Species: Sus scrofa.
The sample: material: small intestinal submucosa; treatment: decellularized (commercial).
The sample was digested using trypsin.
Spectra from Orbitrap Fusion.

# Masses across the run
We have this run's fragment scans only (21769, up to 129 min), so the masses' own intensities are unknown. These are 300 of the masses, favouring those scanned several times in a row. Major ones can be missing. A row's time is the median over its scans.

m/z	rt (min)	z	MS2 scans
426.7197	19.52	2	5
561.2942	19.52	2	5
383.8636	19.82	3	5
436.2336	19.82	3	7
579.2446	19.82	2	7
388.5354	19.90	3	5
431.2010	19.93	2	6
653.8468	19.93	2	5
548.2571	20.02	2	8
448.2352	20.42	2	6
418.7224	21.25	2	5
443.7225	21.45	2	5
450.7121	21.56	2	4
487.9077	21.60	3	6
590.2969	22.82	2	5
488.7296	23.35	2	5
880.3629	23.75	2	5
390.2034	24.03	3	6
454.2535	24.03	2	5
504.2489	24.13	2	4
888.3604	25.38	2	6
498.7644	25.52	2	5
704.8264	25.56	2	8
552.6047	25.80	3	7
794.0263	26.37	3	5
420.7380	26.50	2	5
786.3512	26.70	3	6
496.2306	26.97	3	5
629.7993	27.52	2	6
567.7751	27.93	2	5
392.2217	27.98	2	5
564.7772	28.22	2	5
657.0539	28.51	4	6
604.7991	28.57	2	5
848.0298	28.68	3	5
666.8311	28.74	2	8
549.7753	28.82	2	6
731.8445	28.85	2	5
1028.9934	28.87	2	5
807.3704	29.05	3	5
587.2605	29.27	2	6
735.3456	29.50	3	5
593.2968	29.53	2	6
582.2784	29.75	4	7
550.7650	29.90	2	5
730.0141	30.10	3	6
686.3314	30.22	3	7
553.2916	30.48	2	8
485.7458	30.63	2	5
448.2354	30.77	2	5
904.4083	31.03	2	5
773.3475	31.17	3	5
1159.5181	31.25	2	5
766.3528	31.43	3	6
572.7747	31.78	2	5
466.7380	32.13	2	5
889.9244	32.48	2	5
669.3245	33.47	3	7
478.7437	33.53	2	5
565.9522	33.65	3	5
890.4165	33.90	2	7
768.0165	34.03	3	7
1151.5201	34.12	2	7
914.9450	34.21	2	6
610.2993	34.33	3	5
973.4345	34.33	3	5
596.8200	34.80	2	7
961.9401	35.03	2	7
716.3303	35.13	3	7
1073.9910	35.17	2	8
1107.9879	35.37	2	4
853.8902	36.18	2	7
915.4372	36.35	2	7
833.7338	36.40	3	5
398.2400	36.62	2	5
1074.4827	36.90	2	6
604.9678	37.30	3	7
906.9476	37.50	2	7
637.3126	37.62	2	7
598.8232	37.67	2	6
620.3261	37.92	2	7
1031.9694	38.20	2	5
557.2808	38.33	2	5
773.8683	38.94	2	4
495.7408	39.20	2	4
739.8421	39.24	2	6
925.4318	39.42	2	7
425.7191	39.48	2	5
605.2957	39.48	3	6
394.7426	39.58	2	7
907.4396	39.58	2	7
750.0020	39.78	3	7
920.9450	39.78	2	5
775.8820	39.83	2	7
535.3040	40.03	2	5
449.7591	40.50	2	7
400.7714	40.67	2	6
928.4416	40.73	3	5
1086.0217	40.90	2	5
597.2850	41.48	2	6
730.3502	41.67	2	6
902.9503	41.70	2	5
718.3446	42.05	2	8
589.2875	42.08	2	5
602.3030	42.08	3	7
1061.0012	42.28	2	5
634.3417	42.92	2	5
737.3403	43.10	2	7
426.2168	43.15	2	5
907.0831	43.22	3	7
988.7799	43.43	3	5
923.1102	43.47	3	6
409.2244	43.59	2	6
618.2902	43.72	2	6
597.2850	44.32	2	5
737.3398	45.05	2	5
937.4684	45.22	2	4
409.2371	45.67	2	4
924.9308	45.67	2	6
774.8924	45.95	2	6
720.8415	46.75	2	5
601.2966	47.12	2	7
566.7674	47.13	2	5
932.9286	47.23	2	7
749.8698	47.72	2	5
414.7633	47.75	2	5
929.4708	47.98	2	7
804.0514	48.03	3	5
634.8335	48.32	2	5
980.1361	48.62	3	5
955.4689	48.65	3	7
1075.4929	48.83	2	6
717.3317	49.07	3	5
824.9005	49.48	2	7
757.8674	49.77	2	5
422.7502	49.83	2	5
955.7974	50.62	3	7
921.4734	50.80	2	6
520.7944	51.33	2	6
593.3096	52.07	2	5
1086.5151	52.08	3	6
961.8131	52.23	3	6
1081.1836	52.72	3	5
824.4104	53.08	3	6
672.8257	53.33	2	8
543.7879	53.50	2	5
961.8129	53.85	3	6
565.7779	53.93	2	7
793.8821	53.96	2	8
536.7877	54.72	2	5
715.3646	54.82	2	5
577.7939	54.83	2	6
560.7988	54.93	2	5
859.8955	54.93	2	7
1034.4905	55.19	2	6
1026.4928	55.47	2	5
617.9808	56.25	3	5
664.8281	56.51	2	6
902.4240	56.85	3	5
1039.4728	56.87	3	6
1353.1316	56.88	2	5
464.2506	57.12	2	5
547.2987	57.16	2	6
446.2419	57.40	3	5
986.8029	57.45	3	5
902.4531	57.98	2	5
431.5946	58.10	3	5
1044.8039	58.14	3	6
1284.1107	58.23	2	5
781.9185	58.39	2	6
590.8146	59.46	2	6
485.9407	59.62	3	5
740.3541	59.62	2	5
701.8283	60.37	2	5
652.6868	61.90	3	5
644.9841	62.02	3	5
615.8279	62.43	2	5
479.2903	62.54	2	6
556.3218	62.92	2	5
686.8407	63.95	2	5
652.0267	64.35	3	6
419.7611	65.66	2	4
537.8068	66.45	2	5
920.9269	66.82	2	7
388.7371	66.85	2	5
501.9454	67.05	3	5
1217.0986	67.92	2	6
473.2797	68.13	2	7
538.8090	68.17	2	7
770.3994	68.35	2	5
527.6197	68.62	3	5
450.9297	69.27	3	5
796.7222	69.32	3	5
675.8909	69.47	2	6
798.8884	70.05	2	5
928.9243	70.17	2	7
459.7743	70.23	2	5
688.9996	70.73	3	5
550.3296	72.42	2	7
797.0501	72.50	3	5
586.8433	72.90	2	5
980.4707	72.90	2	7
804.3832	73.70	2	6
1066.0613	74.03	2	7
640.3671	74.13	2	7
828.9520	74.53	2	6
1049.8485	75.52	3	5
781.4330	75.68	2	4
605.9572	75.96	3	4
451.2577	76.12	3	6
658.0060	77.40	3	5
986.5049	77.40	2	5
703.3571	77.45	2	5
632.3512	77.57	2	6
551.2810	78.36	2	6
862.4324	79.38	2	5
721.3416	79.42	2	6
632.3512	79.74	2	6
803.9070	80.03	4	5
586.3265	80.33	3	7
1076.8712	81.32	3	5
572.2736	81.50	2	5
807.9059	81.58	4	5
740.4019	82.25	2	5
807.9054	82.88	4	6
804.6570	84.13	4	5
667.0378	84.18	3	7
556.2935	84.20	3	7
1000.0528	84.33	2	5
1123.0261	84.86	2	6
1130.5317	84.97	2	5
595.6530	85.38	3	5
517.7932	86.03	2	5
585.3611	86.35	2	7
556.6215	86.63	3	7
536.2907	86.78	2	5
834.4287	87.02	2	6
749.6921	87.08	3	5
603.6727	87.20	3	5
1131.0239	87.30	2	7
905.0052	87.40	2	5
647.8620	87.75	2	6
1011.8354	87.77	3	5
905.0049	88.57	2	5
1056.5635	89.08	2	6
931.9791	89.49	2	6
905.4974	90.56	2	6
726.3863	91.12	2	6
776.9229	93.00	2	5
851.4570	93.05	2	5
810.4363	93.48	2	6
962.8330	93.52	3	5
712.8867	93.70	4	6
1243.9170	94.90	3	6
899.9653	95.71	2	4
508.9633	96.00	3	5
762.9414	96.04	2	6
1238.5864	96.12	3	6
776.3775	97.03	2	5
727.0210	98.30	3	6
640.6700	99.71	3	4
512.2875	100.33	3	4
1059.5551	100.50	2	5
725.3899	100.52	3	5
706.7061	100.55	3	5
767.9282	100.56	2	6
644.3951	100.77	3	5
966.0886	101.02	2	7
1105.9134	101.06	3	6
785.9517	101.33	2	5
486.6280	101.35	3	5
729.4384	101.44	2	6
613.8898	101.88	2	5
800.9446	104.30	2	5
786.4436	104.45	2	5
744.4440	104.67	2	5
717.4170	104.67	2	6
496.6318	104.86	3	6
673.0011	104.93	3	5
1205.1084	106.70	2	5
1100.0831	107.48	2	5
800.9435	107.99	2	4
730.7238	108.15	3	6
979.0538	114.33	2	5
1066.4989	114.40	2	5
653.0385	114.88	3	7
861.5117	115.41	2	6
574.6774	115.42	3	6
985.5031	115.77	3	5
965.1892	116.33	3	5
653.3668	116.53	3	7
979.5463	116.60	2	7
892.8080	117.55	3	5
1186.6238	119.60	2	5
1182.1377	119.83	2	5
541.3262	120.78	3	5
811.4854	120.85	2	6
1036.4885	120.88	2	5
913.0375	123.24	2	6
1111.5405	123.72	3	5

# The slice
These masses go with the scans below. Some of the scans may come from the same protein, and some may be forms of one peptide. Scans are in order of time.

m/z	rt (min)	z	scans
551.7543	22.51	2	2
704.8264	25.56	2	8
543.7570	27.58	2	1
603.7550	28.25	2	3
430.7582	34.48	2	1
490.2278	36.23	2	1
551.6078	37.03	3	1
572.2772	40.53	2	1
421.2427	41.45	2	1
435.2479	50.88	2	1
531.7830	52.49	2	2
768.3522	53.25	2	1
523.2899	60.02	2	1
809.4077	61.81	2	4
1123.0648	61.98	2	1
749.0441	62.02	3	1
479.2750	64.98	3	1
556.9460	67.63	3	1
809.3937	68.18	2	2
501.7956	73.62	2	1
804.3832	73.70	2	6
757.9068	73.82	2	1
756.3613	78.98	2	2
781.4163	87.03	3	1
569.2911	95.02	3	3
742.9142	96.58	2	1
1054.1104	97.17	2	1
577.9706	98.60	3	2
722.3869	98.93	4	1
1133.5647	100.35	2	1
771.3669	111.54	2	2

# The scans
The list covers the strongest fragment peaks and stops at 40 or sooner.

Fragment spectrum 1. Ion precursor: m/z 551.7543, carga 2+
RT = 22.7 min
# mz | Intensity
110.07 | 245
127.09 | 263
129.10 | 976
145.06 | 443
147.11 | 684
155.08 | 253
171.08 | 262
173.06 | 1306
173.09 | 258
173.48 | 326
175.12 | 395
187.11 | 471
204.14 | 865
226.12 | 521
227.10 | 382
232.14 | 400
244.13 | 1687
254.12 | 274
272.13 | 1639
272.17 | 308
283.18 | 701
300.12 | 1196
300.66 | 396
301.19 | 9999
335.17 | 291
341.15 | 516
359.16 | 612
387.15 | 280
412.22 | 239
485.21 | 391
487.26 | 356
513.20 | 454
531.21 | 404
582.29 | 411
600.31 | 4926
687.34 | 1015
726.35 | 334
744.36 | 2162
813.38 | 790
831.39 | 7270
Peak assignments: 147.11 y1, 204.14 y2, 301.19 y3, 487.26 y5, 600.31 y6, 300.66 y6++, 687.34 y7, 744.36 y8, 831.39 y9, 173.06 b2, 272.13 b3, 359.16 b4, 129.10 y1-H2O, 187.11 y2-NH3, 283.18 y3-H2O, 412.22 y4-H2O, 582.29 y6-H2O, 335.17 y7-H2O++, 726.35 y8-H2O, 813.38 y9-H2O, 254.12 b3-H2O, 341.15 b4-H2O, 485.21 b6-H2O, 145.06 a2, 244.13 a3, 127.09 internal PG-CO, 155.08 internal PG, 171.08 internal P[Oxidation]G, 227.10 internal EP, 300.12 internal P[Oxidation]GE, 387.15 internal SP[Oxidation]GE
Best match: DGVSGSP[Oxidation]GEPGK (90%)
Source protein: Collagen alpha-3(VI) chain (COL6A3, A0A8D0XST9)

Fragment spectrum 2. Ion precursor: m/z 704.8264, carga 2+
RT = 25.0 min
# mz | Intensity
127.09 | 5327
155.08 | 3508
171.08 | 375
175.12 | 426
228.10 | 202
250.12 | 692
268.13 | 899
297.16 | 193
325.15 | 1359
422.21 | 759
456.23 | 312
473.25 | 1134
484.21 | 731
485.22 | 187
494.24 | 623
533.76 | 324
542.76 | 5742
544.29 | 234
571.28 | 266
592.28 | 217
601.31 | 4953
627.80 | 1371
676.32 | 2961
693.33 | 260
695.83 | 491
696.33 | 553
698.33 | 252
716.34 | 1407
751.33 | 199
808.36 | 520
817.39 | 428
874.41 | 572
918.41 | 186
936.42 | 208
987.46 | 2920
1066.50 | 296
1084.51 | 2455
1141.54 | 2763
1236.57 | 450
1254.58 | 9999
Peak assignments: 175.12 y1, 987.46 y10, 494.24 y10++, 1084.51 y11, 542.76 y11++, 1141.54 y12, 571.28 y12++, 1254.58 y13, 627.80 y13++, 676.32 y14++, 155.08 b2, 268.13 b3, 325.15 b4, 422.21 b5, 456.23 y4-H2O, 485.22 y10-H2O++, 1066.50 y11-H2O, 533.76 y11-H2O++, 1236.57 y13-H2O, 250.12 b3-H2O, 918.41 b11-NH3, 127.09 a2, 297.16 a4, 695.83 precursor-H2O++, 171.08 internal P[Oxidation]G, 696.33 precursor-H2O++ isotope
Best match: GPP[Oxidation]GPTGANGP[Oxidation]P[Oxidation]GER (40%); none of these (60%)
Source protein: Collagen type V alpha 3 chain (COL5A3, A0A8D1M359), if the peptide is right

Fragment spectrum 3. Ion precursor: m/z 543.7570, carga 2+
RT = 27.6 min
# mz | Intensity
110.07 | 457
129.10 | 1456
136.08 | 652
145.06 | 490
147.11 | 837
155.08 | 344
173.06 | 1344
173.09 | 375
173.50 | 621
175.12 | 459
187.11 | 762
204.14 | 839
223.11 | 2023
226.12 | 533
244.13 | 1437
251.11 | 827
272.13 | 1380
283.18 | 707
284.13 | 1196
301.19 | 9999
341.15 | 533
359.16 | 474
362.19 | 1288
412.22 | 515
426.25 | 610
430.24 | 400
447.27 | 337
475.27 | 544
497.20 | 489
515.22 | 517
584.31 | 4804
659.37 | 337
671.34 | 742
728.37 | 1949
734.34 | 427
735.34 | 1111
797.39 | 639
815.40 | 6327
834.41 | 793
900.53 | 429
Against scan 1, this peptide measures about 15.99 Da lighter. The peaks in common include scan 1's b2, b3, b4, y1, y2 and y3. Moved by the same mass: that scan's y6 to 584.31, y7 to 671.34, y8 to 728.37, y9 to 815.40.
Peak assignments: 147.11 y1, 204.14 y2, 301.19 y3, 430.24 y4, 584.31 y6, 671.34 y7, 728.37 y8, 815.40 y9, 173.06 b2, 272.13 b3, 359.16 b4, 129.10 y1-H2O, 187.11 y2-NH3, 283.18 y3-H2O, 412.22 y4-H2O, 797.39 y9-H2O, 341.15 b4-H2O, 145.06 a2, 244.13 a3, 155.08 internal PG, 284.13 internal PGE
Best match: DGVSGSPGEPGK (99%)
Source protein: Collagen alpha-3(VI) chain (COL6A3, A0A8D0XST9)

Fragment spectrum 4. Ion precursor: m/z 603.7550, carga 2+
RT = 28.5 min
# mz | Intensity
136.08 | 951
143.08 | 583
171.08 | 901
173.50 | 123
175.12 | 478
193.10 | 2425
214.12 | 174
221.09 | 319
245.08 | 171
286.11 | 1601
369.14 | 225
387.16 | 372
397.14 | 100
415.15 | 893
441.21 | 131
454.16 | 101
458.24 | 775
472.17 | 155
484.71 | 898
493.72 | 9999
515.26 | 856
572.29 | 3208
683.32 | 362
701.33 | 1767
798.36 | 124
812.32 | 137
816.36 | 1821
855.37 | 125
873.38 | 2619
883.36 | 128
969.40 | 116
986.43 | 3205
Peak assignments: 175.12 y1, 458.24 y4, 515.26 y5, 572.29 y6, 701.33 y7, 816.36 y8, 873.38 y9, 986.43 y10, 493.72 y10++, 221.09 b2, 441.21 y4-NH3, 683.32 y7-H2O, 855.37 y9-H2O, 969.40 y10-NH3, 484.71 y10-H2O++, 193.10 a2, 143.08 internal P[Oxidation]G-CO, 171.08 internal P[Oxidation]G, 245.08 internal DE, 286.11 internal P[Oxidation]GD, 415.15 internal P[Oxidation]GDE, 472.17 internal P[Oxidation]GDEG, 136.08 immonium Y
Best match: GYP[Oxidation]GDEGGPGER (90%)
Source protein: Collagen alpha-3(VI) chain (COL6A3, A0A8D0XST9)

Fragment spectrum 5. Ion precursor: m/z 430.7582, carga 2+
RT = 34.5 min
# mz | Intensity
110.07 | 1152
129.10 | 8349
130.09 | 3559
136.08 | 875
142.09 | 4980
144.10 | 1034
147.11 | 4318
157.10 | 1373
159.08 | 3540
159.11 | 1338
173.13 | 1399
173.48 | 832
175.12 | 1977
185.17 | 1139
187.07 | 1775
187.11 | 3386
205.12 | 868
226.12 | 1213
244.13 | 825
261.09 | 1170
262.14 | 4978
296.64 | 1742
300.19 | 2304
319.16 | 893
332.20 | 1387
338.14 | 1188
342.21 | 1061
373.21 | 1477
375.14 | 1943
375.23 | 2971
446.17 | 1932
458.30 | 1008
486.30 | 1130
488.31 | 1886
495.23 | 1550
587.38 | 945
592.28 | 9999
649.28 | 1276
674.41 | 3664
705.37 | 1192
Peak assignments: 147.11 y1, 262.14 y2, 375.23 y3, 488.31 y4, 587.38 y5, 674.41 y6, 373.21 b3, 486.30 b4, 300.19 b5++, 129.10 y1-H2O, 130.09 y1-NH3, 244.13 y2-H2O, 159.11 a1, 458.30 a4, 342.21 internal LLD
Best match: K[Carboxymethyl]SVLLDK (75%); none of these (25%)
Source protein: Collagen alpha-3(VI) chain (COL6A3, A0A8D0XST9), if the peptide is right

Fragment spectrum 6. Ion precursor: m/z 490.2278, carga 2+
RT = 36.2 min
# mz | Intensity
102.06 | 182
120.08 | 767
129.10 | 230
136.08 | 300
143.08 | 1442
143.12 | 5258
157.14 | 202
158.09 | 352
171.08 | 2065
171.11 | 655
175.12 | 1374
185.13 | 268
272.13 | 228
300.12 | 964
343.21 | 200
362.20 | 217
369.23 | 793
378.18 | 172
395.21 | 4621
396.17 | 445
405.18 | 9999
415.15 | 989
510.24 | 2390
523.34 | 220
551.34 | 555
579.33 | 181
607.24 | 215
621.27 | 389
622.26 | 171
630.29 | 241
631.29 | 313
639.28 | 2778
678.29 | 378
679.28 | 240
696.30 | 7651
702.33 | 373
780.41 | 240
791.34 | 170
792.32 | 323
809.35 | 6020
Peak assignments: 175.12 y1, 395.21 y3, 510.24 y4, 639.28 y5, 696.30 y6, 809.35 y7, 405.18 y7++, 171.11 b2, 158.09 y1-NH3, 378.18 y3-NH3, 621.27 y5-H2O, 678.29 y6-H2O, 679.28 y6-NH3, 791.34 y7-H2O, 792.32 y7-NH3, 396.17 y7-H2O++, 143.12 a2, 143.08 internal P[Oxidation]G-CO, 171.08 internal P[Oxidation]G, 300.12 internal P[Oxidation]GE, 415.15 internal P[Oxidation]GED, 102.06 immonium E, 136.08 immonium Y
Best match: GIP[Oxidation]GEDGYR (90%)
Source protein: Collagen alpha-3(VI) chain (COL6A3, A0A8D0XST9)

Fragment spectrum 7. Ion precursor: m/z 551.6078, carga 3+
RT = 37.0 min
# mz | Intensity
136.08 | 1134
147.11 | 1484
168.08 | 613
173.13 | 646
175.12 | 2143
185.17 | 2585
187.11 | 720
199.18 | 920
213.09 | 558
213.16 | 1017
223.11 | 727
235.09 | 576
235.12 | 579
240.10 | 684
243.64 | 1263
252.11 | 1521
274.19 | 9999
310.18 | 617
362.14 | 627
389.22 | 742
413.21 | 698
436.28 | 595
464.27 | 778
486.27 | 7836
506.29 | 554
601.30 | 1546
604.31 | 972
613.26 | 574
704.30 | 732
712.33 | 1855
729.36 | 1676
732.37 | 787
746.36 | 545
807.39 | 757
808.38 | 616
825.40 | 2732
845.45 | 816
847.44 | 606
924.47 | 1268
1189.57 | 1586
Peak assignments: 175.12 y1, 274.19 y2, 389.22 y3, 486.27 y4, 243.64 y4++, 601.30 y5, 729.36 y6, 1189.57 y10, 213.16 b2, 464.27 b4, 825.40 b7, 413.21 b7++, 924.47 b8, 712.33 y6-NH3, 310.18 b3-NH3, 807.39 b7-H2O, 808.38 b7-NH3, 185.17 a2, 436.28 a4, 213.09 internal DP, 252.11 internal NH, 362.14 internal PTM[Dioxidation], 704.30 internal PTM[Dioxidation]VQD
Best match: IVNHPTM[Dioxidation]VQDPDVR (85%); none of these (15%)
Source protein: Sorting nexin-1 (SNX1, A0A8D0WF32)

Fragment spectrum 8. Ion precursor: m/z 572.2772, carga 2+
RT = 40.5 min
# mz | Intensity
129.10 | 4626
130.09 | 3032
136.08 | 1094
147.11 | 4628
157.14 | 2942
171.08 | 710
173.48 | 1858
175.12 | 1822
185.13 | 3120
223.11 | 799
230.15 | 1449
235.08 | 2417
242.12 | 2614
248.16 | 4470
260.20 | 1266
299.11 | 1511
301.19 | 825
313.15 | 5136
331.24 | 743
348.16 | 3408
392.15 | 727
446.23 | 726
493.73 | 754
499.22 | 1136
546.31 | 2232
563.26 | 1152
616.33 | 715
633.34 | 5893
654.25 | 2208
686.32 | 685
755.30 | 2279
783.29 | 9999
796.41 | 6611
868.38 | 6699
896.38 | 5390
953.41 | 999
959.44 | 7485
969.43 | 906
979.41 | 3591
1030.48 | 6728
Peak assignments: 175.12 y1, 546.31 y5, 633.34 y6, 796.41 y7, 959.44 y8, 1030.48 y9, 185.13 b2, 348.16 b3, 157.14 a2, 136.08 immonium Y
Best match: IAM[Dioxidation]YSGNSIR (90%)
Source protein: Very-long-chain 3-oxoacyl-CoA reductase (HSD17B12, A0A4X1SHZ3)

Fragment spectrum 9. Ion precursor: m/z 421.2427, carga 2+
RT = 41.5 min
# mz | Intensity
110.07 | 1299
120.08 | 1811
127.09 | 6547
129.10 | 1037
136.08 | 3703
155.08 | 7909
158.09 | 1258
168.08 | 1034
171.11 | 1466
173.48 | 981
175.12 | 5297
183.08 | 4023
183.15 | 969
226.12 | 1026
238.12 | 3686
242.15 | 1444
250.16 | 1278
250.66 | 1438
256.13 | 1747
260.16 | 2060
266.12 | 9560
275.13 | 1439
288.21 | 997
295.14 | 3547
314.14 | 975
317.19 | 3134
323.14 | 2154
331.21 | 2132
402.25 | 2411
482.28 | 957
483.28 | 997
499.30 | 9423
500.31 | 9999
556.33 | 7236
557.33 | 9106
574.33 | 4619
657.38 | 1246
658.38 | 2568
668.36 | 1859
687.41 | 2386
Peak assignments: 260.16 y2, 317.19 y3, 574.33 y6, 687.41 y7, 155.08 b2, 129.10 y1-H2O, 242.15 y2-H2O, 250.16 b3-H2O, 127.09 a2
Best match: GPIGSIGP[Oxidation]K (75%); none of these (25%)
Source protein: Collagen alpha-3(VI) chain (COL6A3, A0A8D0XST9), if the peptide is right

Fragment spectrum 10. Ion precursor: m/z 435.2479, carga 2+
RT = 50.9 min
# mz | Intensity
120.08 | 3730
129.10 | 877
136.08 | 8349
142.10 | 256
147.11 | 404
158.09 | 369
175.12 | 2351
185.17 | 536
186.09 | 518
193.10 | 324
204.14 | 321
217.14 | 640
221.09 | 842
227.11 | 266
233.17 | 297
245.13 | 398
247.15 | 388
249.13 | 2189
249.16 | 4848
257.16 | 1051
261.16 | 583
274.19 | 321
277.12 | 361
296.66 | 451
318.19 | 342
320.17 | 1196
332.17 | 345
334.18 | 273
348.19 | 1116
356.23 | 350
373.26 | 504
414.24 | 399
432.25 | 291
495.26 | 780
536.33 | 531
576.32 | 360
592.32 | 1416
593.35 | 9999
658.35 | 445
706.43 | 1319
Peak assignments: 175.12 y1, 274.19 y2, 373.26 y3, 536.33 y4, 593.35 y5, 706.43 y6, 334.18 b3, 158.09 y1-NH3, 257.16 y2-NH3, 356.23 y3-NH3, 576.32 y5-NH3, 249.16 a2, 193.10 internal GY-CO, 221.09 internal GY, 320.17 internal GYV, 136.08 immonium Y
Best match: YIGYVVR (99%)
Source protein: Collagen alpha-3(VI) chain (COL6A3, A0A8D0XST9)

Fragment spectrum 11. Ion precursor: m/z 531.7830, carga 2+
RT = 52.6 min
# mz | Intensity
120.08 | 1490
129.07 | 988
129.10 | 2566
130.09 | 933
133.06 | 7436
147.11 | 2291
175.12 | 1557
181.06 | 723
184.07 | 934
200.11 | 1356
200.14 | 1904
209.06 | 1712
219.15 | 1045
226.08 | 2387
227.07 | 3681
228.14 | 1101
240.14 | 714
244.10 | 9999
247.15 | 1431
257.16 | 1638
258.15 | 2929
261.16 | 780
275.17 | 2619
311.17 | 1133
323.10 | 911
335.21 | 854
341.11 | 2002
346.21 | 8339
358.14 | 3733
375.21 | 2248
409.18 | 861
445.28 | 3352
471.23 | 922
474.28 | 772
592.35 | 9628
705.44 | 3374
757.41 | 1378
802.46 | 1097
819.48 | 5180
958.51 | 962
Peak assignments: 147.11 y1, 275.17 y2, 346.21 y3, 445.28 y4, 592.35 y5, 705.44 y6, 819.48 y7, 474.28 y8++, 244.10 b2, 358.14 b3, 471.23 b4, 129.10 y1-H2O, 130.09 y1-NH3, 257.16 y2-H2O, 258.15 y2-NH3, 802.46 y7-NH3, 226.08 b2-H2O, 227.07 b2-NH3, 341.11 b3-NH3, 200.11 internal AQ, 200.14 internal NI-CO, 219.15 internal FV-CO, 228.14 internal NI, 247.15 internal FV, 261.16 internal IF, 375.21 internal NIF, 120.08 immonium F
Best match: DQNIFVAQK (99%)
Source protein: Collagen alpha-3(VI) chain (COL6A3, A0A8D0XST9)

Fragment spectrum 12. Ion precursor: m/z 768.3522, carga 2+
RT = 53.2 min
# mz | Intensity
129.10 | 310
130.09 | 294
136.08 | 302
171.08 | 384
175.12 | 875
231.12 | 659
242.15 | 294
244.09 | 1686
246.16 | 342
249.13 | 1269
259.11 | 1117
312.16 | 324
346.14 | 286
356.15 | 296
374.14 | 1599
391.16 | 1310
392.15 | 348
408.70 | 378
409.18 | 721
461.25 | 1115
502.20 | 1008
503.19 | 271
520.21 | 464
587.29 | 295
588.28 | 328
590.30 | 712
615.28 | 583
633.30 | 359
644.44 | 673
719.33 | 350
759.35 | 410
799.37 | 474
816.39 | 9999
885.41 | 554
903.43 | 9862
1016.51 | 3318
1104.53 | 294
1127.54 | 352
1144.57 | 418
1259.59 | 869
Peak assignments: 175.12 y1, 246.16 y2, 461.25 y4, 590.30 y5, 719.33 y6, 816.39 y7, 408.70 y7++, 903.43 y8, 1016.51 y9, 1144.57 y10, 1259.59 y11, 392.15 b3, 520.21 b4, 633.30 b5, 885.41 y8-H2O, 1127.54 y10-NH3, 259.11 b2-H2O, 374.14 b3-H2O, 502.20 b4-H2O, 615.28 b5-H2O, 799.37 b7-H2O, 249.13 a2, 759.35 precursor-H2O++, 242.15 internal QL, 244.09 internal DQ, 356.15 internal PEE, 391.16 internal FDQ
Best match: EFDQLSPEESQAR (99%)
Source protein: Reticulocalbin-3 (RCN3, A0A8D1X3N0)

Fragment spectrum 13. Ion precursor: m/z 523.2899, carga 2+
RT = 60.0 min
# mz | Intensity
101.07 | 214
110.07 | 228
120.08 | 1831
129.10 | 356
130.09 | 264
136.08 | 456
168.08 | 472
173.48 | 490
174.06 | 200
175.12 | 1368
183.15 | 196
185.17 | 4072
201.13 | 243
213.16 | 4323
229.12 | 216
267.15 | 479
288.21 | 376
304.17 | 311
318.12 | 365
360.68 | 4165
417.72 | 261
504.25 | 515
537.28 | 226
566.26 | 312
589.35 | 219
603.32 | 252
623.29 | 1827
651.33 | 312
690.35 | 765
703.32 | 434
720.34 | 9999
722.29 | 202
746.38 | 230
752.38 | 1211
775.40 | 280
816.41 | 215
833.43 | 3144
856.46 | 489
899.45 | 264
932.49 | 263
Peak assignments: 175.12 y1, 304.17 y2, 566.26 y4, 623.29 y5, 720.34 y6, 360.68 y6++, 833.43 y7, 932.49 y8, 213.16 b2, 703.32 y6-NH3, 816.41 y7-NH3, 185.17 a2, 201.13 internal VE-CO, 229.12 internal VE, 318.12 internal PGM[Dioxidation]
Best match: LVLPGM[Dioxidation]VER (85%); none of these (15%)
Source protein: Very-long-chain 3-oxoacyl-CoA reductase (HSD17B12, A0A4X1SHZ3)

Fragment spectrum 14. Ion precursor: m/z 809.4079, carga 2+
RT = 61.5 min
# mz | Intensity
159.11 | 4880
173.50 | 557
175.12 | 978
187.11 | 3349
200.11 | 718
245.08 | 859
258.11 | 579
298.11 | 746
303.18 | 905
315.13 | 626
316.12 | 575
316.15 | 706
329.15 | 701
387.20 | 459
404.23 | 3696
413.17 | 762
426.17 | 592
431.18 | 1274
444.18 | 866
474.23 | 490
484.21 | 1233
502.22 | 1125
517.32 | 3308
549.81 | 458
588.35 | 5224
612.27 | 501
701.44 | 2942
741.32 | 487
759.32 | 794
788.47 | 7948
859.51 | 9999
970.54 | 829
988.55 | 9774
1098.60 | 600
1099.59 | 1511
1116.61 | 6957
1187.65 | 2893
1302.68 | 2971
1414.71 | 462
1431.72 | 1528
Peak assignments: 175.12 y1, 303.18 y2, 404.23 y3, 517.32 y4, 588.35 y5, 701.44 y6, 788.47 y7, 859.51 y8, 988.55 y9, 1116.61 y10, 1187.65 y11, 1302.68 y12, 1431.72 y13, 187.11 b2, 316.15 b3, 431.18 b4, 502.22 b5, 759.32 b7, 387.20 y3-NH3, 970.54 y9-H2O, 1098.60 y10-H2O, 1099.59 y10-NH3, 549.81 y10-H2O++, 1414.71 y13-NH3, 413.17 b4-H2O, 484.21 b5-H2O, 612.27 b6-H2O, 741.32 b7-H2O, 159.11 a2, 474.23 a5, 200.11 internal AQ, 245.08 internal ED, 258.11 internal QE, 298.11 internal EDA-H2O, 315.13 internal DAQ, 316.12 internal EDA, 329.15 internal AQE, 444.18 internal EDAQ
Best match: SVEDAQEASLALTQR (99%)
Source protein: Collagen alpha-3(VI) chain (COL6A3, A0A8D0XST9)

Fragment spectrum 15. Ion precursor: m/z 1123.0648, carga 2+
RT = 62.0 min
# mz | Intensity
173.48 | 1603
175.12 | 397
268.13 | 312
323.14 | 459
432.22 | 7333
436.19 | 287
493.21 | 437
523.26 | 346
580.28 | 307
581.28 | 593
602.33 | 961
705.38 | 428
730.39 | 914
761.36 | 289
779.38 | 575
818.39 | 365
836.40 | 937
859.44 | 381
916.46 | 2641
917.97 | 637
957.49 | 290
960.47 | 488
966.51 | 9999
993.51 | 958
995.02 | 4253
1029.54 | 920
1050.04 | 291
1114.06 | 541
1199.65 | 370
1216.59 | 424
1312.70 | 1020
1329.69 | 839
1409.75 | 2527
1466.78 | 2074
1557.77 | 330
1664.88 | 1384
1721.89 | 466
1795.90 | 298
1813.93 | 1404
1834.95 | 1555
Peak assignments: 175.12 y1, 432.22 y4, 602.33 y6, 730.39 y7, 859.44 y8, 916.46 y9, 1029.54 y10, 1199.65 y12, 1312.70 y13, 1409.75 y14, 705.38 y14++, 1466.78 y15, 1664.88 y17, 1721.89 y18, 1834.95 y19, 917.97 y19++, 966.51 y20++, 995.02 y21++, 581.28 b7, 779.38 b9, 836.40 b10, 1329.69 b15, 1813.93 b20, 957.49 y20-H2O++, 1050.04 y22-H2O++, 818.39 b10-H2O, 1114.06 precursor-H2O++, 268.13 internal GPP[Oxidation], 523.26 internal PP[Oxidation]GPTG
Best match: GAQGPP[Oxidation]GPTGPP[Oxidation]GLIGEQGIP[Oxidation]GSR (75%); none of these (25%)
Source protein: Collagen alpha-3(VI) chain (COL6A3, A0A8D0XST9), if the peptide is right

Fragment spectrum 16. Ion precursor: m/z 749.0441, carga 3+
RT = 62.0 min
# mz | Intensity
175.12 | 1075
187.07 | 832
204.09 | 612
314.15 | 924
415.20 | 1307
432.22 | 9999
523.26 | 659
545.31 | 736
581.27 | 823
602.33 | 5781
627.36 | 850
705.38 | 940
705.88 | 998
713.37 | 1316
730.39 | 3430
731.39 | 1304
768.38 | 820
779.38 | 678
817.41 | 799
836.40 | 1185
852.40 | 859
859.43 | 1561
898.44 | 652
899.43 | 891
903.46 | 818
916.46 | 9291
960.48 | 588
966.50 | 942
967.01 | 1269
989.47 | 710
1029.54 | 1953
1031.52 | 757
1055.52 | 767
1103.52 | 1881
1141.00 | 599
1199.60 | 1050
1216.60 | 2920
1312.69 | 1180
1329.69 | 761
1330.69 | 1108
Peak assignments: 175.12 y1, 432.22 y4, 545.31 y5, 602.33 y6, 730.39 y7, 859.43 y8, 916.46 y9, 1029.54 y10, 1312.69 y13, 705.38 y14++, 966.50 y20++, 314.15 b4, 581.27 b7, 779.38 b9, 836.40 b10, 1103.52 b13, 1216.60 b14, 1329.69 b15, 415.20 y4-NH3, 713.37 y7-NH3, 898.44 y9-H2O, 899.43 y9-NH3, 187.07 internal GE, 523.26 internal PP[Oxidation]GPTG, 705.88 y14++ isotope, 1330.69 b15 isotope
Best match: GAQGPP[Oxidation]GPTGPP[Oxidation]GLIGEQGIP[Oxidation]GSR (70%); none of these (30%)
Source protein: Collagen alpha-3(VI) chain (COL6A3, A0A8D0XST9), if the peptide is right

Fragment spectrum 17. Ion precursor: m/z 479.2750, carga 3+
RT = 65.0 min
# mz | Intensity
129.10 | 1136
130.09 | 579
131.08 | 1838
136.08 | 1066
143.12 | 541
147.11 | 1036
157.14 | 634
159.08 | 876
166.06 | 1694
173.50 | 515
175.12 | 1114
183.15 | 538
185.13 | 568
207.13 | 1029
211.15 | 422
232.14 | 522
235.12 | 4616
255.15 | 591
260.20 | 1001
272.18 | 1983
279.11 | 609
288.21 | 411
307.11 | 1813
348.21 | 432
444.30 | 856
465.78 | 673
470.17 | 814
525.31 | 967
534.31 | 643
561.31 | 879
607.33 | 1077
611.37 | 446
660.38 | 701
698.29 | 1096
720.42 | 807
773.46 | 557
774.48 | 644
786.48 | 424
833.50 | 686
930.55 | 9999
Peak assignments: 175.12 y1, 288.21 y2, 444.30 y4, 607.33 y5, 720.42 y6, 833.50 y7, 930.55 y8, 465.78 y8++, 534.31 y9++, 159.08 b2, 131.08 a2, 157.14 internal AI-CO, 183.15 internal IP-CO, 185.13 internal AI, 207.13 internal PH-CO, 211.15 internal IP, 235.12 internal PH, 348.21 internal IPH
Best match: SAIPHPLIM[Dioxidation]GVIR (90%)
Source protein: COP9 signalosome complex subunit 2 (COPS2, A0A8D1PJA4)

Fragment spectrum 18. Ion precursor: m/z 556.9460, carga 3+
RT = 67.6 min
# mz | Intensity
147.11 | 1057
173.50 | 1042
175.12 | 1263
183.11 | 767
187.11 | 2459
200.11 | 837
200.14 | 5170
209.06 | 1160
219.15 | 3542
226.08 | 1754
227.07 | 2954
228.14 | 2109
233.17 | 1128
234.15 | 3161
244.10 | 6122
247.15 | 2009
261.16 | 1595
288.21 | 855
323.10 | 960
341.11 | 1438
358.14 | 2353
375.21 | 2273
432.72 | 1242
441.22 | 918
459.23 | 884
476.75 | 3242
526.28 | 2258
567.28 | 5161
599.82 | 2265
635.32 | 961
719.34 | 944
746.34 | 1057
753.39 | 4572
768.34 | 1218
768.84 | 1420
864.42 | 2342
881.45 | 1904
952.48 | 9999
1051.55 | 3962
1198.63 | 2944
Against scan 11, the neutral mass is about 606.26 Da heavier. Shared peaks include scan 11's b2, b3 and y1. Shifted by that mass: that scan's y2 to 881.45 (y7 here), y3 to 952.48 (y8 here), y4 to 1051.55 (y9 here), y5 to 1198.63 (y10 here).
Peak assignments: 147.11 y1, 234.15 y2, 567.28 y5, 753.39 y6, 881.45 y7, 952.48 y8, 476.75 y8++, 1051.55 y9, 526.28 y9++, 1198.63 y10, 599.82 y10++, 244.10 b2, 358.14 b3, 864.42 y7-NH3, 432.72 y7-NH3++, 226.08 b2-H2O, 227.07 b2-NH3, 341.11 b3-NH3, 200.11 internal AQ, 200.14 internal NI-CO, 219.15 internal FV-CO, 228.14 internal NI, 233.17 internal IF-CO, 247.15 internal FV, 261.16 internal IF, 375.21 internal NIF
Best match: DQNIFVAQK[Carboxymethyl]GFESK (75%); none of these (25%)
Source protein: Collagen alpha-3(VI) chain (COL6A3, A0A8D0XST9), if the peptide is right

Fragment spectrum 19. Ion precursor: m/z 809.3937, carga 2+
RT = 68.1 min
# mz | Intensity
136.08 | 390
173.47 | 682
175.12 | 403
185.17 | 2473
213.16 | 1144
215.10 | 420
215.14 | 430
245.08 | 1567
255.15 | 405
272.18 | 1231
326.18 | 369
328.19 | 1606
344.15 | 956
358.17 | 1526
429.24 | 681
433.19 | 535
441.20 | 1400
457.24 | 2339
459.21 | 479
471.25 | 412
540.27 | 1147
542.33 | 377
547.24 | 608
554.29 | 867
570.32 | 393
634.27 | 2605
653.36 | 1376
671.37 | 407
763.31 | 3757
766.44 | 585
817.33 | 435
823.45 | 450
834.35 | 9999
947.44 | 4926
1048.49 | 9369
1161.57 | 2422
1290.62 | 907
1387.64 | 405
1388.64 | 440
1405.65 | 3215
Peak assignments: 175.12 y1, 272.18 y2, 433.19 y3, 547.24 y4, 634.27 y5, 763.31 y6, 834.35 y7, 947.44 y8, 1048.49 y9, 1161.57 y10, 1290.62 y11, 1405.65 y12, 213.16 b2, 328.19 b3, 457.24 b4, 570.32 b5, 671.37 b6, 255.15 y2-NH3, 817.33 y7-NH3, 1387.64 y12-H2O, 653.36 b6-H2O, 766.44 b7-H2O, 185.17 a2, 429.24 a4, 542.33 a5, 215.10 internal VD, 215.14 internal LT, 245.08 internal DE, 344.15 internal VDE, 358.17 internal DEL, 459.21 internal DELT, 1388.64 y12-H2O isotope
Best match: IVDELTIAESNC[Carboxymethyl]PR (99%)
Source protein: Collagen alpha-3(VI) chain (COL6A3, A0A8D0XST9)

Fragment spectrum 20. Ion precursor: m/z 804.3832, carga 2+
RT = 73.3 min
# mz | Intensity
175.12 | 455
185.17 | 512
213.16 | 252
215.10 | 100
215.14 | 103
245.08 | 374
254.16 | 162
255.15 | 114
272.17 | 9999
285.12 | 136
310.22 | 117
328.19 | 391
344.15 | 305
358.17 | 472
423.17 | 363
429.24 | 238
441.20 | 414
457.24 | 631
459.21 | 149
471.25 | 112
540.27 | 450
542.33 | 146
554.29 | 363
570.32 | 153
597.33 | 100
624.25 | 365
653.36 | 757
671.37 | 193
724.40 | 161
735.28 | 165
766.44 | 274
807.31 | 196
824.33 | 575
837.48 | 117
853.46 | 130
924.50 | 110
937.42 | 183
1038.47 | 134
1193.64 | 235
Relative to scan 19, the neutral mass is about 10.02 Da lighter. Shared peaks include scan 19's b2, b3, b4, b5, b6, y1 and y2. Moved by the same mass: scan 19's y3 to 423.17, y5 to 624.25, y7 to 824.33, y8 to 937.42, y9 to 1038.47.
Peak assignments: 175.12 y1, 272.17 y2, 423.17 y3, 624.25 y5, 824.33 y7, 937.42 y8, 1038.47 y9, 213.16 b2, 328.19 b3, 457.24 b4, 570.32 b5, 671.37 b6, 254.16 y2-H2O, 255.15 y2-NH3, 735.28 y6-H2O, 807.31 y7-NH3, 653.36 b6-H2O, 766.44 b7-H2O, 837.48 b8-H2O, 185.17 a2, 429.24 a4, 542.33 a5, 215.10 internal VD, 215.14 internal LT, 245.08 internal DE, 344.15 internal VDE, 358.17 internal DEL, 459.21 internal DELT
Best match: IVDELTIAESNC[Trioxidation]PR (90%)
Source protein: Collagen alpha-3(VI) chain (COL6A3, A0A8D0XST9)

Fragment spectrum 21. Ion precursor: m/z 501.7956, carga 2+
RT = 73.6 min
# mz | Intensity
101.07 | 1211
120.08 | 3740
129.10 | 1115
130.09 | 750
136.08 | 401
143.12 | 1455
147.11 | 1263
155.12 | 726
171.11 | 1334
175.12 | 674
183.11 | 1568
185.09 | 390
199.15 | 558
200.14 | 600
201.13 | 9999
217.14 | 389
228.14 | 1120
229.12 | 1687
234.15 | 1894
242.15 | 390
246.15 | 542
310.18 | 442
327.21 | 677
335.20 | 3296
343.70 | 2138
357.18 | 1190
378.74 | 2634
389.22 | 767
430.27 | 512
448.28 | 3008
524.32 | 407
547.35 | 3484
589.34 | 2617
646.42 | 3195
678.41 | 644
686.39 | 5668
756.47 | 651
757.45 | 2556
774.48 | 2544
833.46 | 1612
Peak assignments: 147.11 y1, 234.15 y2, 335.20 y3, 448.28 y4, 547.35 y5, 646.42 y6, 774.48 y7, 229.12 b2, 357.18 b3, 129.10 y1-H2O, 130.09 y1-NH3, 430.27 y4-H2O, 756.47 y7-H2O, 757.45 y7-NH3, 378.74 y7-H2O++, 201.13 a2, 199.15 internal VV, 200.14 internal QV-CO, 228.14 internal QV, 242.15 internal LQ, 327.21 internal QVV, 101.07 immonium Q
Best match: N[Deamidated]LQVVLTSK (98%)
Source protein: Collagen alpha-3(VI) chain (COL6A3, A0A8D0XST9)

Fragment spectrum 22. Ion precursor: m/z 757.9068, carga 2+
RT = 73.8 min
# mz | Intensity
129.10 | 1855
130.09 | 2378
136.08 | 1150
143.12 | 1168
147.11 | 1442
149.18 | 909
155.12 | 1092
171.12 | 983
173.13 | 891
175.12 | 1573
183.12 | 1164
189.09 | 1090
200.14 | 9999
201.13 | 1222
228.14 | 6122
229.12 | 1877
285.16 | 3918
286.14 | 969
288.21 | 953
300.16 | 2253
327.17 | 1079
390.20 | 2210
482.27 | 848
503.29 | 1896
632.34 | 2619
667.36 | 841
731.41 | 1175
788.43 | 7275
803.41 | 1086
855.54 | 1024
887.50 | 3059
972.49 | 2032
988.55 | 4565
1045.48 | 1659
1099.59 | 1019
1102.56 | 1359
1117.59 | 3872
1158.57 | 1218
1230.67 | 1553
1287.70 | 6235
Peak assignments: 147.11 y1, 390.20 y3, 503.29 y4, 632.34 y5, 731.41 y6, 788.43 y7, 887.50 y8, 988.55 y9, 1117.59 y10, 1230.67 y11, 1287.70 y12, 228.14 b2, 285.16 b3, 129.10 y1-H2O, 130.09 y1-NH3, 1099.59 y10-H2O, 200.14 a2, 143.12 internal IG-CO, 171.12 internal IG, 173.13 internal TV-CO, 183.12 internal TV-H2O, 201.13 internal TV, 229.12 internal VE, 286.14 internal GVE, 300.16 internal GLE
Best match: NIGLETVGVEINEK (99%)
Source protein: Thioredoxin reductase 1, cytoplasmic (A0A8D0MNU5)

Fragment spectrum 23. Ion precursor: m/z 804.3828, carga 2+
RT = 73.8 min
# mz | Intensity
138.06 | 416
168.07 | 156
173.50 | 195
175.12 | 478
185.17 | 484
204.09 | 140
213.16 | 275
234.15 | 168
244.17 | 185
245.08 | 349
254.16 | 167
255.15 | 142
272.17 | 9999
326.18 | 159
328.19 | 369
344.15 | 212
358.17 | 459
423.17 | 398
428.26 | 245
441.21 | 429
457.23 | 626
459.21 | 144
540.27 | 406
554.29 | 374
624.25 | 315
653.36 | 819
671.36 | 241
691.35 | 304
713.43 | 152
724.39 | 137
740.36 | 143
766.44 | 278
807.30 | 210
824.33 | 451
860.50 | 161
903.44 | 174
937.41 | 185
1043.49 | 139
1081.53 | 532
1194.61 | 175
The same precursor as scan 20 and at about the same time. The peaks in common include that scan's b4, b6, y1, y2, y3, y5, y7 and y8.
Peak assignments: 175.12 y1, 272.17 y2, 423.17 y3, 624.25 y5, 824.33 y7, 937.41 y8, 213.16 b2, 328.19 b3, 457.23 b4, 671.36 b6, 254.16 y2-H2O, 255.15 y2-NH3, 807.30 y7-NH3, 653.36 b6-H2O, 766.44 b7-H2O, 185.17 a2, 245.08 internal DE, 344.15 internal VDE, 358.17 internal DEL, 459.21 internal DELT
Best match: IVDELTIAESNC[Trioxidation]PR (90%)
Source protein: Collagen alpha-3(VI) chain (COL6A3, A0A8D0XST9)

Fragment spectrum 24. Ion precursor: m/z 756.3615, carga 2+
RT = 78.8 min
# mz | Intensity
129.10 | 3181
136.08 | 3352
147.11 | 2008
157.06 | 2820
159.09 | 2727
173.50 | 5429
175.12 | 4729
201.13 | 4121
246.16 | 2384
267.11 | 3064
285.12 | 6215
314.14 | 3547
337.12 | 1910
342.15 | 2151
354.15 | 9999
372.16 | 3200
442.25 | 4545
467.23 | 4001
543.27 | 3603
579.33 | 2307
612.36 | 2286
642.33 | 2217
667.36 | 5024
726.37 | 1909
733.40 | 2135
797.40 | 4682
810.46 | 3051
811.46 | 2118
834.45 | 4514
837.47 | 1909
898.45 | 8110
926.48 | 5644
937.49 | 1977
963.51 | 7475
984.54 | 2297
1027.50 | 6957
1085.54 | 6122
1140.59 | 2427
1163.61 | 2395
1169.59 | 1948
Peak assignments: 175.12 y1, 246.16 y2, 579.33 y5, 726.37 y6, 797.40 y7, 898.45 y8, 1027.50 y9, 1140.59 y10, 157.06 b1, 285.12 b2, 372.16 b3, 834.45 y8-CH4SO, 267.11 b2-H2O, 354.15 b3-H2O, 467.23 b4-H2O, 201.13 internal SL
Best match: [Formyl]-QQSLETAM[Oxidation]SFVAR (90%)
Source protein: Collagen alpha-3(VI) chain (COL6A3, A0A8D0XST9)

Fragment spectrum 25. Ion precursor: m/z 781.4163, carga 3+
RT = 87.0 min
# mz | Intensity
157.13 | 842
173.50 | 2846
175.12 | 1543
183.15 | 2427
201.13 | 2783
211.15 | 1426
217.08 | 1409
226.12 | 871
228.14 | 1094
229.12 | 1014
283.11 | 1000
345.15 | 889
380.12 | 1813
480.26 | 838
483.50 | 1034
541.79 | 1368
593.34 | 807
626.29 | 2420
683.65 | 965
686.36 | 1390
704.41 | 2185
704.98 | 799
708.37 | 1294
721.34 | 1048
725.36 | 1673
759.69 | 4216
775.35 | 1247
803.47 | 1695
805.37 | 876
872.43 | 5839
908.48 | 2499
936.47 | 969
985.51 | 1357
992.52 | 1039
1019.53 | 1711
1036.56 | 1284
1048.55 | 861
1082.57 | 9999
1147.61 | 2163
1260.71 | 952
Peak assignments: 626.29 y5, 725.36 y6, 872.43 y7, 985.51 y8, 1082.57 y9, 541.79 y9++, 704.41 b6, 803.47 b7, 1147.61 b10, 1260.71 b11, 211.15 b2-NH3, 201.13 internal VT, 217.08 internal TD, 345.15 internal TDQ
Best match: VKDVYVVTDQIPIFVTM[Dioxidation]SQK (40%); none of these (60%)
Source protein: Transmembrane glycoprotein NMB (GPNMB, A0A4X1T3F0), if the peptide is right

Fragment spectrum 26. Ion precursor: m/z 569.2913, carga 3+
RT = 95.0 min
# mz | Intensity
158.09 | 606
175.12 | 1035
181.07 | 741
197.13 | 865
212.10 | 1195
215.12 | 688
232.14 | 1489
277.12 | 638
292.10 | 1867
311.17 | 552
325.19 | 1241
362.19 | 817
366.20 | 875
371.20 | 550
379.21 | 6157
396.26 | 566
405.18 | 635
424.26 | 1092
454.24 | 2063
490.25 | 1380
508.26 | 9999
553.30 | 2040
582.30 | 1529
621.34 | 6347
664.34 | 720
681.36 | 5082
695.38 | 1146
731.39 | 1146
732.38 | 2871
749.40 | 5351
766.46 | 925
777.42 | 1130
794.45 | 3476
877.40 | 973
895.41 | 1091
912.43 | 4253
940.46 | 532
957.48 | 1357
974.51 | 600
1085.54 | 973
Peak assignments: 175.12 y1, 232.14 y2, 379.21 y3, 508.26 y4, 621.34 y5, 749.40 y6, 912.43 y7, 197.13 b2, 311.17 b3, 424.26 b4, 553.30 b5, 681.36 b6, 794.45 b7, 957.48 b8, 1085.54 b9, 158.09 y1-NH3, 215.12 y2-NH3, 362.19 y3-NH3, 490.25 y4-H2O, 731.39 y6-H2O, 732.38 y6-NH3, 366.20 y6-H2O++, 895.41 y7-NH3, 664.34 b6-NH3, 777.42 b7-NH3, 940.46 b8-NH3, 396.26 a4, 766.46 a7, 212.10 internal PN, 277.12 internal LM[Dioxidation], 292.10 internal M[Dioxidation]Q, 325.19 internal PNL, 371.20 internal LEQ, 405.18 internal QLM[Dioxidation], 454.24 internal PNLE, 582.30 internal PNLEQ, 695.38 internal PNLEQL
Best match: VPNLEQLM[Dioxidation]QLEFGR (90%)
Source protein: Collagen alpha-3(VI) chain (COL6A3, A0A8D0XST9)

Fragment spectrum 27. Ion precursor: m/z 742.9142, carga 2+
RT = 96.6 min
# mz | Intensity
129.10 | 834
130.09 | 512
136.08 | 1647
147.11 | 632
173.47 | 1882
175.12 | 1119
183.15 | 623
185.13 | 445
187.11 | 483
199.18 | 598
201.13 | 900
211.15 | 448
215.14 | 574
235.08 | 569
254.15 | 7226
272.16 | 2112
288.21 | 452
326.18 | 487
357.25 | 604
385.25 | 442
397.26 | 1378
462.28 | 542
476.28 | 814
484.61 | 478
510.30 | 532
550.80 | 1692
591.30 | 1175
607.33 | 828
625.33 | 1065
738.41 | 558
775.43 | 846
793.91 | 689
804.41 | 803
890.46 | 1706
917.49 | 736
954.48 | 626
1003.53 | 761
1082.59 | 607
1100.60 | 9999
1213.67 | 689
Peak assignments: 147.11 y1, 476.28 y4, 591.30 y5, 775.43 y7, 890.46 y8, 1003.53 y9, 1100.60 y10, 550.80 y10++, 1213.67 y11, 272.16 b3, 385.25 b4, 129.10 y1-H2O, 130.09 y1-NH3, 1082.59 y10-H2O, 254.15 b3-H2O, 357.25 a4, 183.15 internal LP-CO, 185.13 internal AI, 211.15 internal LP, 215.14 internal TL, 326.18 internal PLD, 510.30 internal PLDAI, 625.33 internal PLDAID
Best match: GTLLPLDAIDLTDK (99%)
Source protein: Apoptosis-associated speck-like protein containing a CARD (ASC, K7GQI7)

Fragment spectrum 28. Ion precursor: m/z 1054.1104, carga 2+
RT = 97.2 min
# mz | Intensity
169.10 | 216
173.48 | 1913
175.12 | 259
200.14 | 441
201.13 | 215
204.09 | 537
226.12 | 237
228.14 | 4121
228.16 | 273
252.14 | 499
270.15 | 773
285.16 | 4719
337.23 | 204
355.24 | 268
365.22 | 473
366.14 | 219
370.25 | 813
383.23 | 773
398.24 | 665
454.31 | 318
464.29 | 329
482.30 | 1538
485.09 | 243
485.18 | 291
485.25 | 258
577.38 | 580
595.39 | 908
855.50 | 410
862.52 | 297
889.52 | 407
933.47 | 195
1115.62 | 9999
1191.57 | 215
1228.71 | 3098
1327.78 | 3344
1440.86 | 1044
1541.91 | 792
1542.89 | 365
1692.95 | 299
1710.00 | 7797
Peak assignments: 175.12 y1, 889.52 y8, 1115.62 y10, 1228.71 y11, 1327.78 y12, 1440.86 y13, 1541.91 y14, 1710.00 y16, 855.50 y16++, 228.14 b2, 285.16 b3, 398.24 b4, 200.14 a2, 370.25 a4, 169.10 internal PA, 201.13 internal SL, 252.14 internal PAT-H2O, 270.15 internal PAT, 383.23 internal IPAT, 482.30 internal PATIV, 595.39 internal PATIVL
Best match: NLGIPATIVLPESTSLQVVR (99%)
Source protein: L-serine deaminase (SDSL, A0A8D1M1C0)

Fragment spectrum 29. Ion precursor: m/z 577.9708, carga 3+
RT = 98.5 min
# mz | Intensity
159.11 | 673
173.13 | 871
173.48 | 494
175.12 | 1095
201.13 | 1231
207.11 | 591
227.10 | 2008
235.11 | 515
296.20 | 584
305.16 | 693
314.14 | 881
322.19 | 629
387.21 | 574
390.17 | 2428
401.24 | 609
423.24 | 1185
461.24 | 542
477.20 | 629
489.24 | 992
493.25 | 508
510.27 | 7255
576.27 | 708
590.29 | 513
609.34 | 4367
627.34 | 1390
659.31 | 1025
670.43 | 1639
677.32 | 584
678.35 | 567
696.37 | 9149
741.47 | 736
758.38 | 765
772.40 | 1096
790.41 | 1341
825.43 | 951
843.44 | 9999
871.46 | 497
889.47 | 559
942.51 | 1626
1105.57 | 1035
Peak assignments: 175.12 y1, 322.19 y2, 423.24 y3, 510.27 y4, 609.34 y5, 696.37 y6, 843.44 y7, 942.51 y8, 1105.57 y9, 201.13 b2, 401.24 b4, 627.34 b6, 790.41 b7, 889.47 b8, 305.16 y2-NH3, 493.25 y4-NH3, 825.43 y7-H2O, 296.20 b3-H2O, 772.40 b7-H2O, 871.46 b8-H2O, 173.13 a2, 207.11 internal FS-CO, 227.10 internal PE, 235.11 internal FS, 314.14 internal SPE, 390.17 internal PEY, 477.20 internal SPEY, 489.24 internal PEYV
Best match: ISLSPEYVFSVSTFR (99%)
Source protein: Collagen alpha-3(VI) chain (COL6A3, A0A8D0XST9)

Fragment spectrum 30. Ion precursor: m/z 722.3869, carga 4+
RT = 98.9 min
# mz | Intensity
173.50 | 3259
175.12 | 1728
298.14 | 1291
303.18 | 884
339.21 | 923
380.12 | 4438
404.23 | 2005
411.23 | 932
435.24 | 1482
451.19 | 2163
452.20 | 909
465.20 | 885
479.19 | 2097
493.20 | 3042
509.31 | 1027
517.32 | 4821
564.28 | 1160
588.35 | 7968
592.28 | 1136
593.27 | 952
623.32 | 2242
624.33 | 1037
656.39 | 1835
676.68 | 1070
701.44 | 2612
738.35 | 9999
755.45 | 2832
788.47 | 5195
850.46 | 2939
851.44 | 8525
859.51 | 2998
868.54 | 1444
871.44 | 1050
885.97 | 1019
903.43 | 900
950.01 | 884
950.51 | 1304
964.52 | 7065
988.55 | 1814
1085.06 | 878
Compared with scan 14, this peptide measures about 1268.72 Da heavier. The peaks in common include that scan's y2, y3, y4, y5, y6, y7, y8 and y9.
Peak assignments: 175.12 y1, 303.18 y2, 404.23 y3, 517.32 y4, 588.35 y5, 701.44 y6, 788.47 y7, 859.51 y8, 988.55 y9, 509.31 b5, 656.39 b6, 755.45 b7, 868.54 b8, 850.46 b16++, 885.97 b17++, 950.01 b18++, 1085.06 b21-NH3++, 339.21 internal PQI, 950.51 b18++ isotope
Best match: VPQIAFVITGGK[Carboxymethyl]SVEDAQEASLALTQR (65%); none of these (35%)
Source protein: Collagen alpha-3(VI) chain (COL6A3, A0A8D0XST9), if the peptide is right

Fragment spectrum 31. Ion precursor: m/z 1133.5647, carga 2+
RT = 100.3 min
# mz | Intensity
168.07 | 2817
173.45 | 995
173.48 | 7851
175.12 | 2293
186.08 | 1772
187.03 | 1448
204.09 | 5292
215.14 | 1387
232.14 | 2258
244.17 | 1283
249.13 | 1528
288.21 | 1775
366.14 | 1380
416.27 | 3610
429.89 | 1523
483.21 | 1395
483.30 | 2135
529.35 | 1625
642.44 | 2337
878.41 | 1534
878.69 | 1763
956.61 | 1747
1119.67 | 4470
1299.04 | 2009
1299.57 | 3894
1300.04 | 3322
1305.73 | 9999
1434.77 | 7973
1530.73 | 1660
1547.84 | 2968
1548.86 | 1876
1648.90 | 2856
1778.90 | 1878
Peak assignments: 175.12 y1, 232.14 y2, 416.27 y4, 529.35 y5, 642.44 y6, 956.61 y9, 1119.67 y10, 1305.73 y12, 1434.77 y13, 1648.90 y15, 215.14 internal TI
Best match: ATNSDETIEGEYNTVLLAIGR (99%)
Source protein: Thioredoxin reductase 1, cytoplasmic (A0A8D0MNU5)

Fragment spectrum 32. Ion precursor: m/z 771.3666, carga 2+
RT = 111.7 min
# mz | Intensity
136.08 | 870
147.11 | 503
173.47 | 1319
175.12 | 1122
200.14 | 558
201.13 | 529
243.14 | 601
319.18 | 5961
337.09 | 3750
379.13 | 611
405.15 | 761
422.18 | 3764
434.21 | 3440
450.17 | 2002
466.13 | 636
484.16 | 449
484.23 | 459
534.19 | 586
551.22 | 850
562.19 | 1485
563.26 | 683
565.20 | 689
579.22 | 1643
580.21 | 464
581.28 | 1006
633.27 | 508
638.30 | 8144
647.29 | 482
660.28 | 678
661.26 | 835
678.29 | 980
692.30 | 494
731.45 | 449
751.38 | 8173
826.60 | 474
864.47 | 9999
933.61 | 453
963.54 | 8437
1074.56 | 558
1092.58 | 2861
Peak assignments: 175.12 y1, 319.18 y3, 434.21 y4, 581.28 y5, 638.30 y6, 751.38 y7, 864.47 y8, 963.54 y9, 1092.58 y10, 337.09 b3, 450.17 b4, 579.22 b5, 678.29 b6, 563.26 y5-H2O, 562.19 b5-NH3, 660.28 b6-H2O, 661.26 b6-NH3, 422.18 a4, 551.22 a5, 243.14 internal LE, 379.13 internal C[Trioxidation]NL
Best match: AC[Trioxidation]NLEVILGFDGSR (85%); none of these (15%)
Source protein: Collagen alpha-3(VI) chain (COL6A3, A0A8D0XST9)

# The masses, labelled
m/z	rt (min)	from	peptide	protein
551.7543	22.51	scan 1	DGVSGSP[Oxidation]GEPGK	COL6A3
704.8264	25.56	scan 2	GPP[Oxidation]GPTGANGP[Oxidation]P[Oxidation]GER (only a guess)	COL5A3, if the peptide is right
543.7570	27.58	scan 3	DGVSGSPGEPGK	COL6A3
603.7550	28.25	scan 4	GYP[Oxidation]GDEGGPGER	COL6A3
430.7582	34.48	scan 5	K[Carboxymethyl]SVLLDK (uncertain)	COL6A3, if the peptide is right
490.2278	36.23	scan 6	GIP[Oxidation]GEDGYR	COL6A3
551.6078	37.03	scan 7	IVNHPTM[Dioxidation]VQDPDVR	SNX1
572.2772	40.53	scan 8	IAM[Dioxidation]YSGNSIR	HSD17B12
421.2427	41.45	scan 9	GPIGSIGP[Oxidation]K (uncertain)	COL6A3, if the peptide is right
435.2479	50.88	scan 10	YIGYVVR	COL6A3
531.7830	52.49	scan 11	DQNIFVAQK	COL6A3
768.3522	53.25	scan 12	EFDQLSPEESQAR	RCN3
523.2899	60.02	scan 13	LVLPGM[Dioxidation]VER	HSD17B12
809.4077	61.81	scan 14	SVEDAQEASLALTQR	COL6A3
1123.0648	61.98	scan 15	GAQGPP[Oxidation]GPTGPP[Oxidation]GLIGEQGIP[Oxidation]GSR (uncertain)	COL6A3, if the peptide is right
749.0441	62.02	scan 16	GAQGPP[Oxidation]GPTGPP[Oxidation]GLIGEQGIP[Oxidation]GSR (uncertain)	COL6A3, if the peptide is right
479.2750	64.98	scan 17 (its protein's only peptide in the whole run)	SAIPHPLIM[Dioxidation]GVIR	COPS2 (rests on one peptide)
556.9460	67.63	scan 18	DQNIFVAQK[Carboxymethyl]GFESK (uncertain)	COL6A3, if the peptide is right
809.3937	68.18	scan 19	IVDELTIAESNC[Carboxymethyl]PR	COL6A3
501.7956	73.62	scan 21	N[Deamidated]LQVVLTSK	COL6A3
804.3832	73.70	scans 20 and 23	IVDELTIAESNC[Trioxidation]PR	COL6A3
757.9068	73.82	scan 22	NIGLETVGVEINEK	Thioredoxin reductase 1, cytoplasmic (A0A8D0MNU5)
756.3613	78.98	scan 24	[Formyl]-QQSLETAM[Oxidation]SFVAR	COL6A3
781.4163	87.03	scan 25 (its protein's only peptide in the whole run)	VKDVYVVTDQIPIFVTM[Dioxidation]SQK (only a guess)	GPNMB, if the peptide is right (rests on one peptide)
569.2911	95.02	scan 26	VPNLEQLM[Dioxidation]QLEFGR	COL6A3
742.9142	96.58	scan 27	GTLLPLDAIDLTDK	ASC
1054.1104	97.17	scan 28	NLGIPATIVLPESTSLQVVR	SDSL
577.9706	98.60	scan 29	ISLSPEYVFSVSTFR	COL6A3
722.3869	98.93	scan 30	VPQIAFVITGGK[Carboxymethyl]SVEDAQEASLALTQR (uncertain)	COL6A3, if the peptide is right
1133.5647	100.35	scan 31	ATNSDETIEGEYNTVLLAIGR	Thioredoxin reductase 1, cytoplasmic (A0A8D0MNU5)
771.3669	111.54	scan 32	AC[Trioxidation]NLEVILGFDGSR	COL6A3

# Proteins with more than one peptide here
- Scans 1, 3, 4, 6, 10, 11, 14, 19, 20, 21, 23, 24, 26, 29 and 32: 12 peptides of Collagen alpha-3(VI) chain (COL6A3, A0A8D0XST9). These scans cover residues 1380-1394, 1754-1768, 1833-1855, 1984-1997, 2052-2072, 2184-2195, 2427-2440, 2474-2495 and 2640-2646 of its 3191 residues. Scans 5, 9, 15, 16, 18 and 30 may belong here too.
- Scans 8 and 13: 2 peptides of Very-long-chain 3-oxoacyl-CoA reductase (HSD17B12, A0A4X1SHZ3). These scans cover residues 171-179 and 293-302 of its 312 residues.
- Scans 22 and 31: 2 peptides of Thioredoxin reductase 1, cytoplasmic (A0A8D0MNU5). These scans cover residues 420-440 and 446-459 of its 645 residues.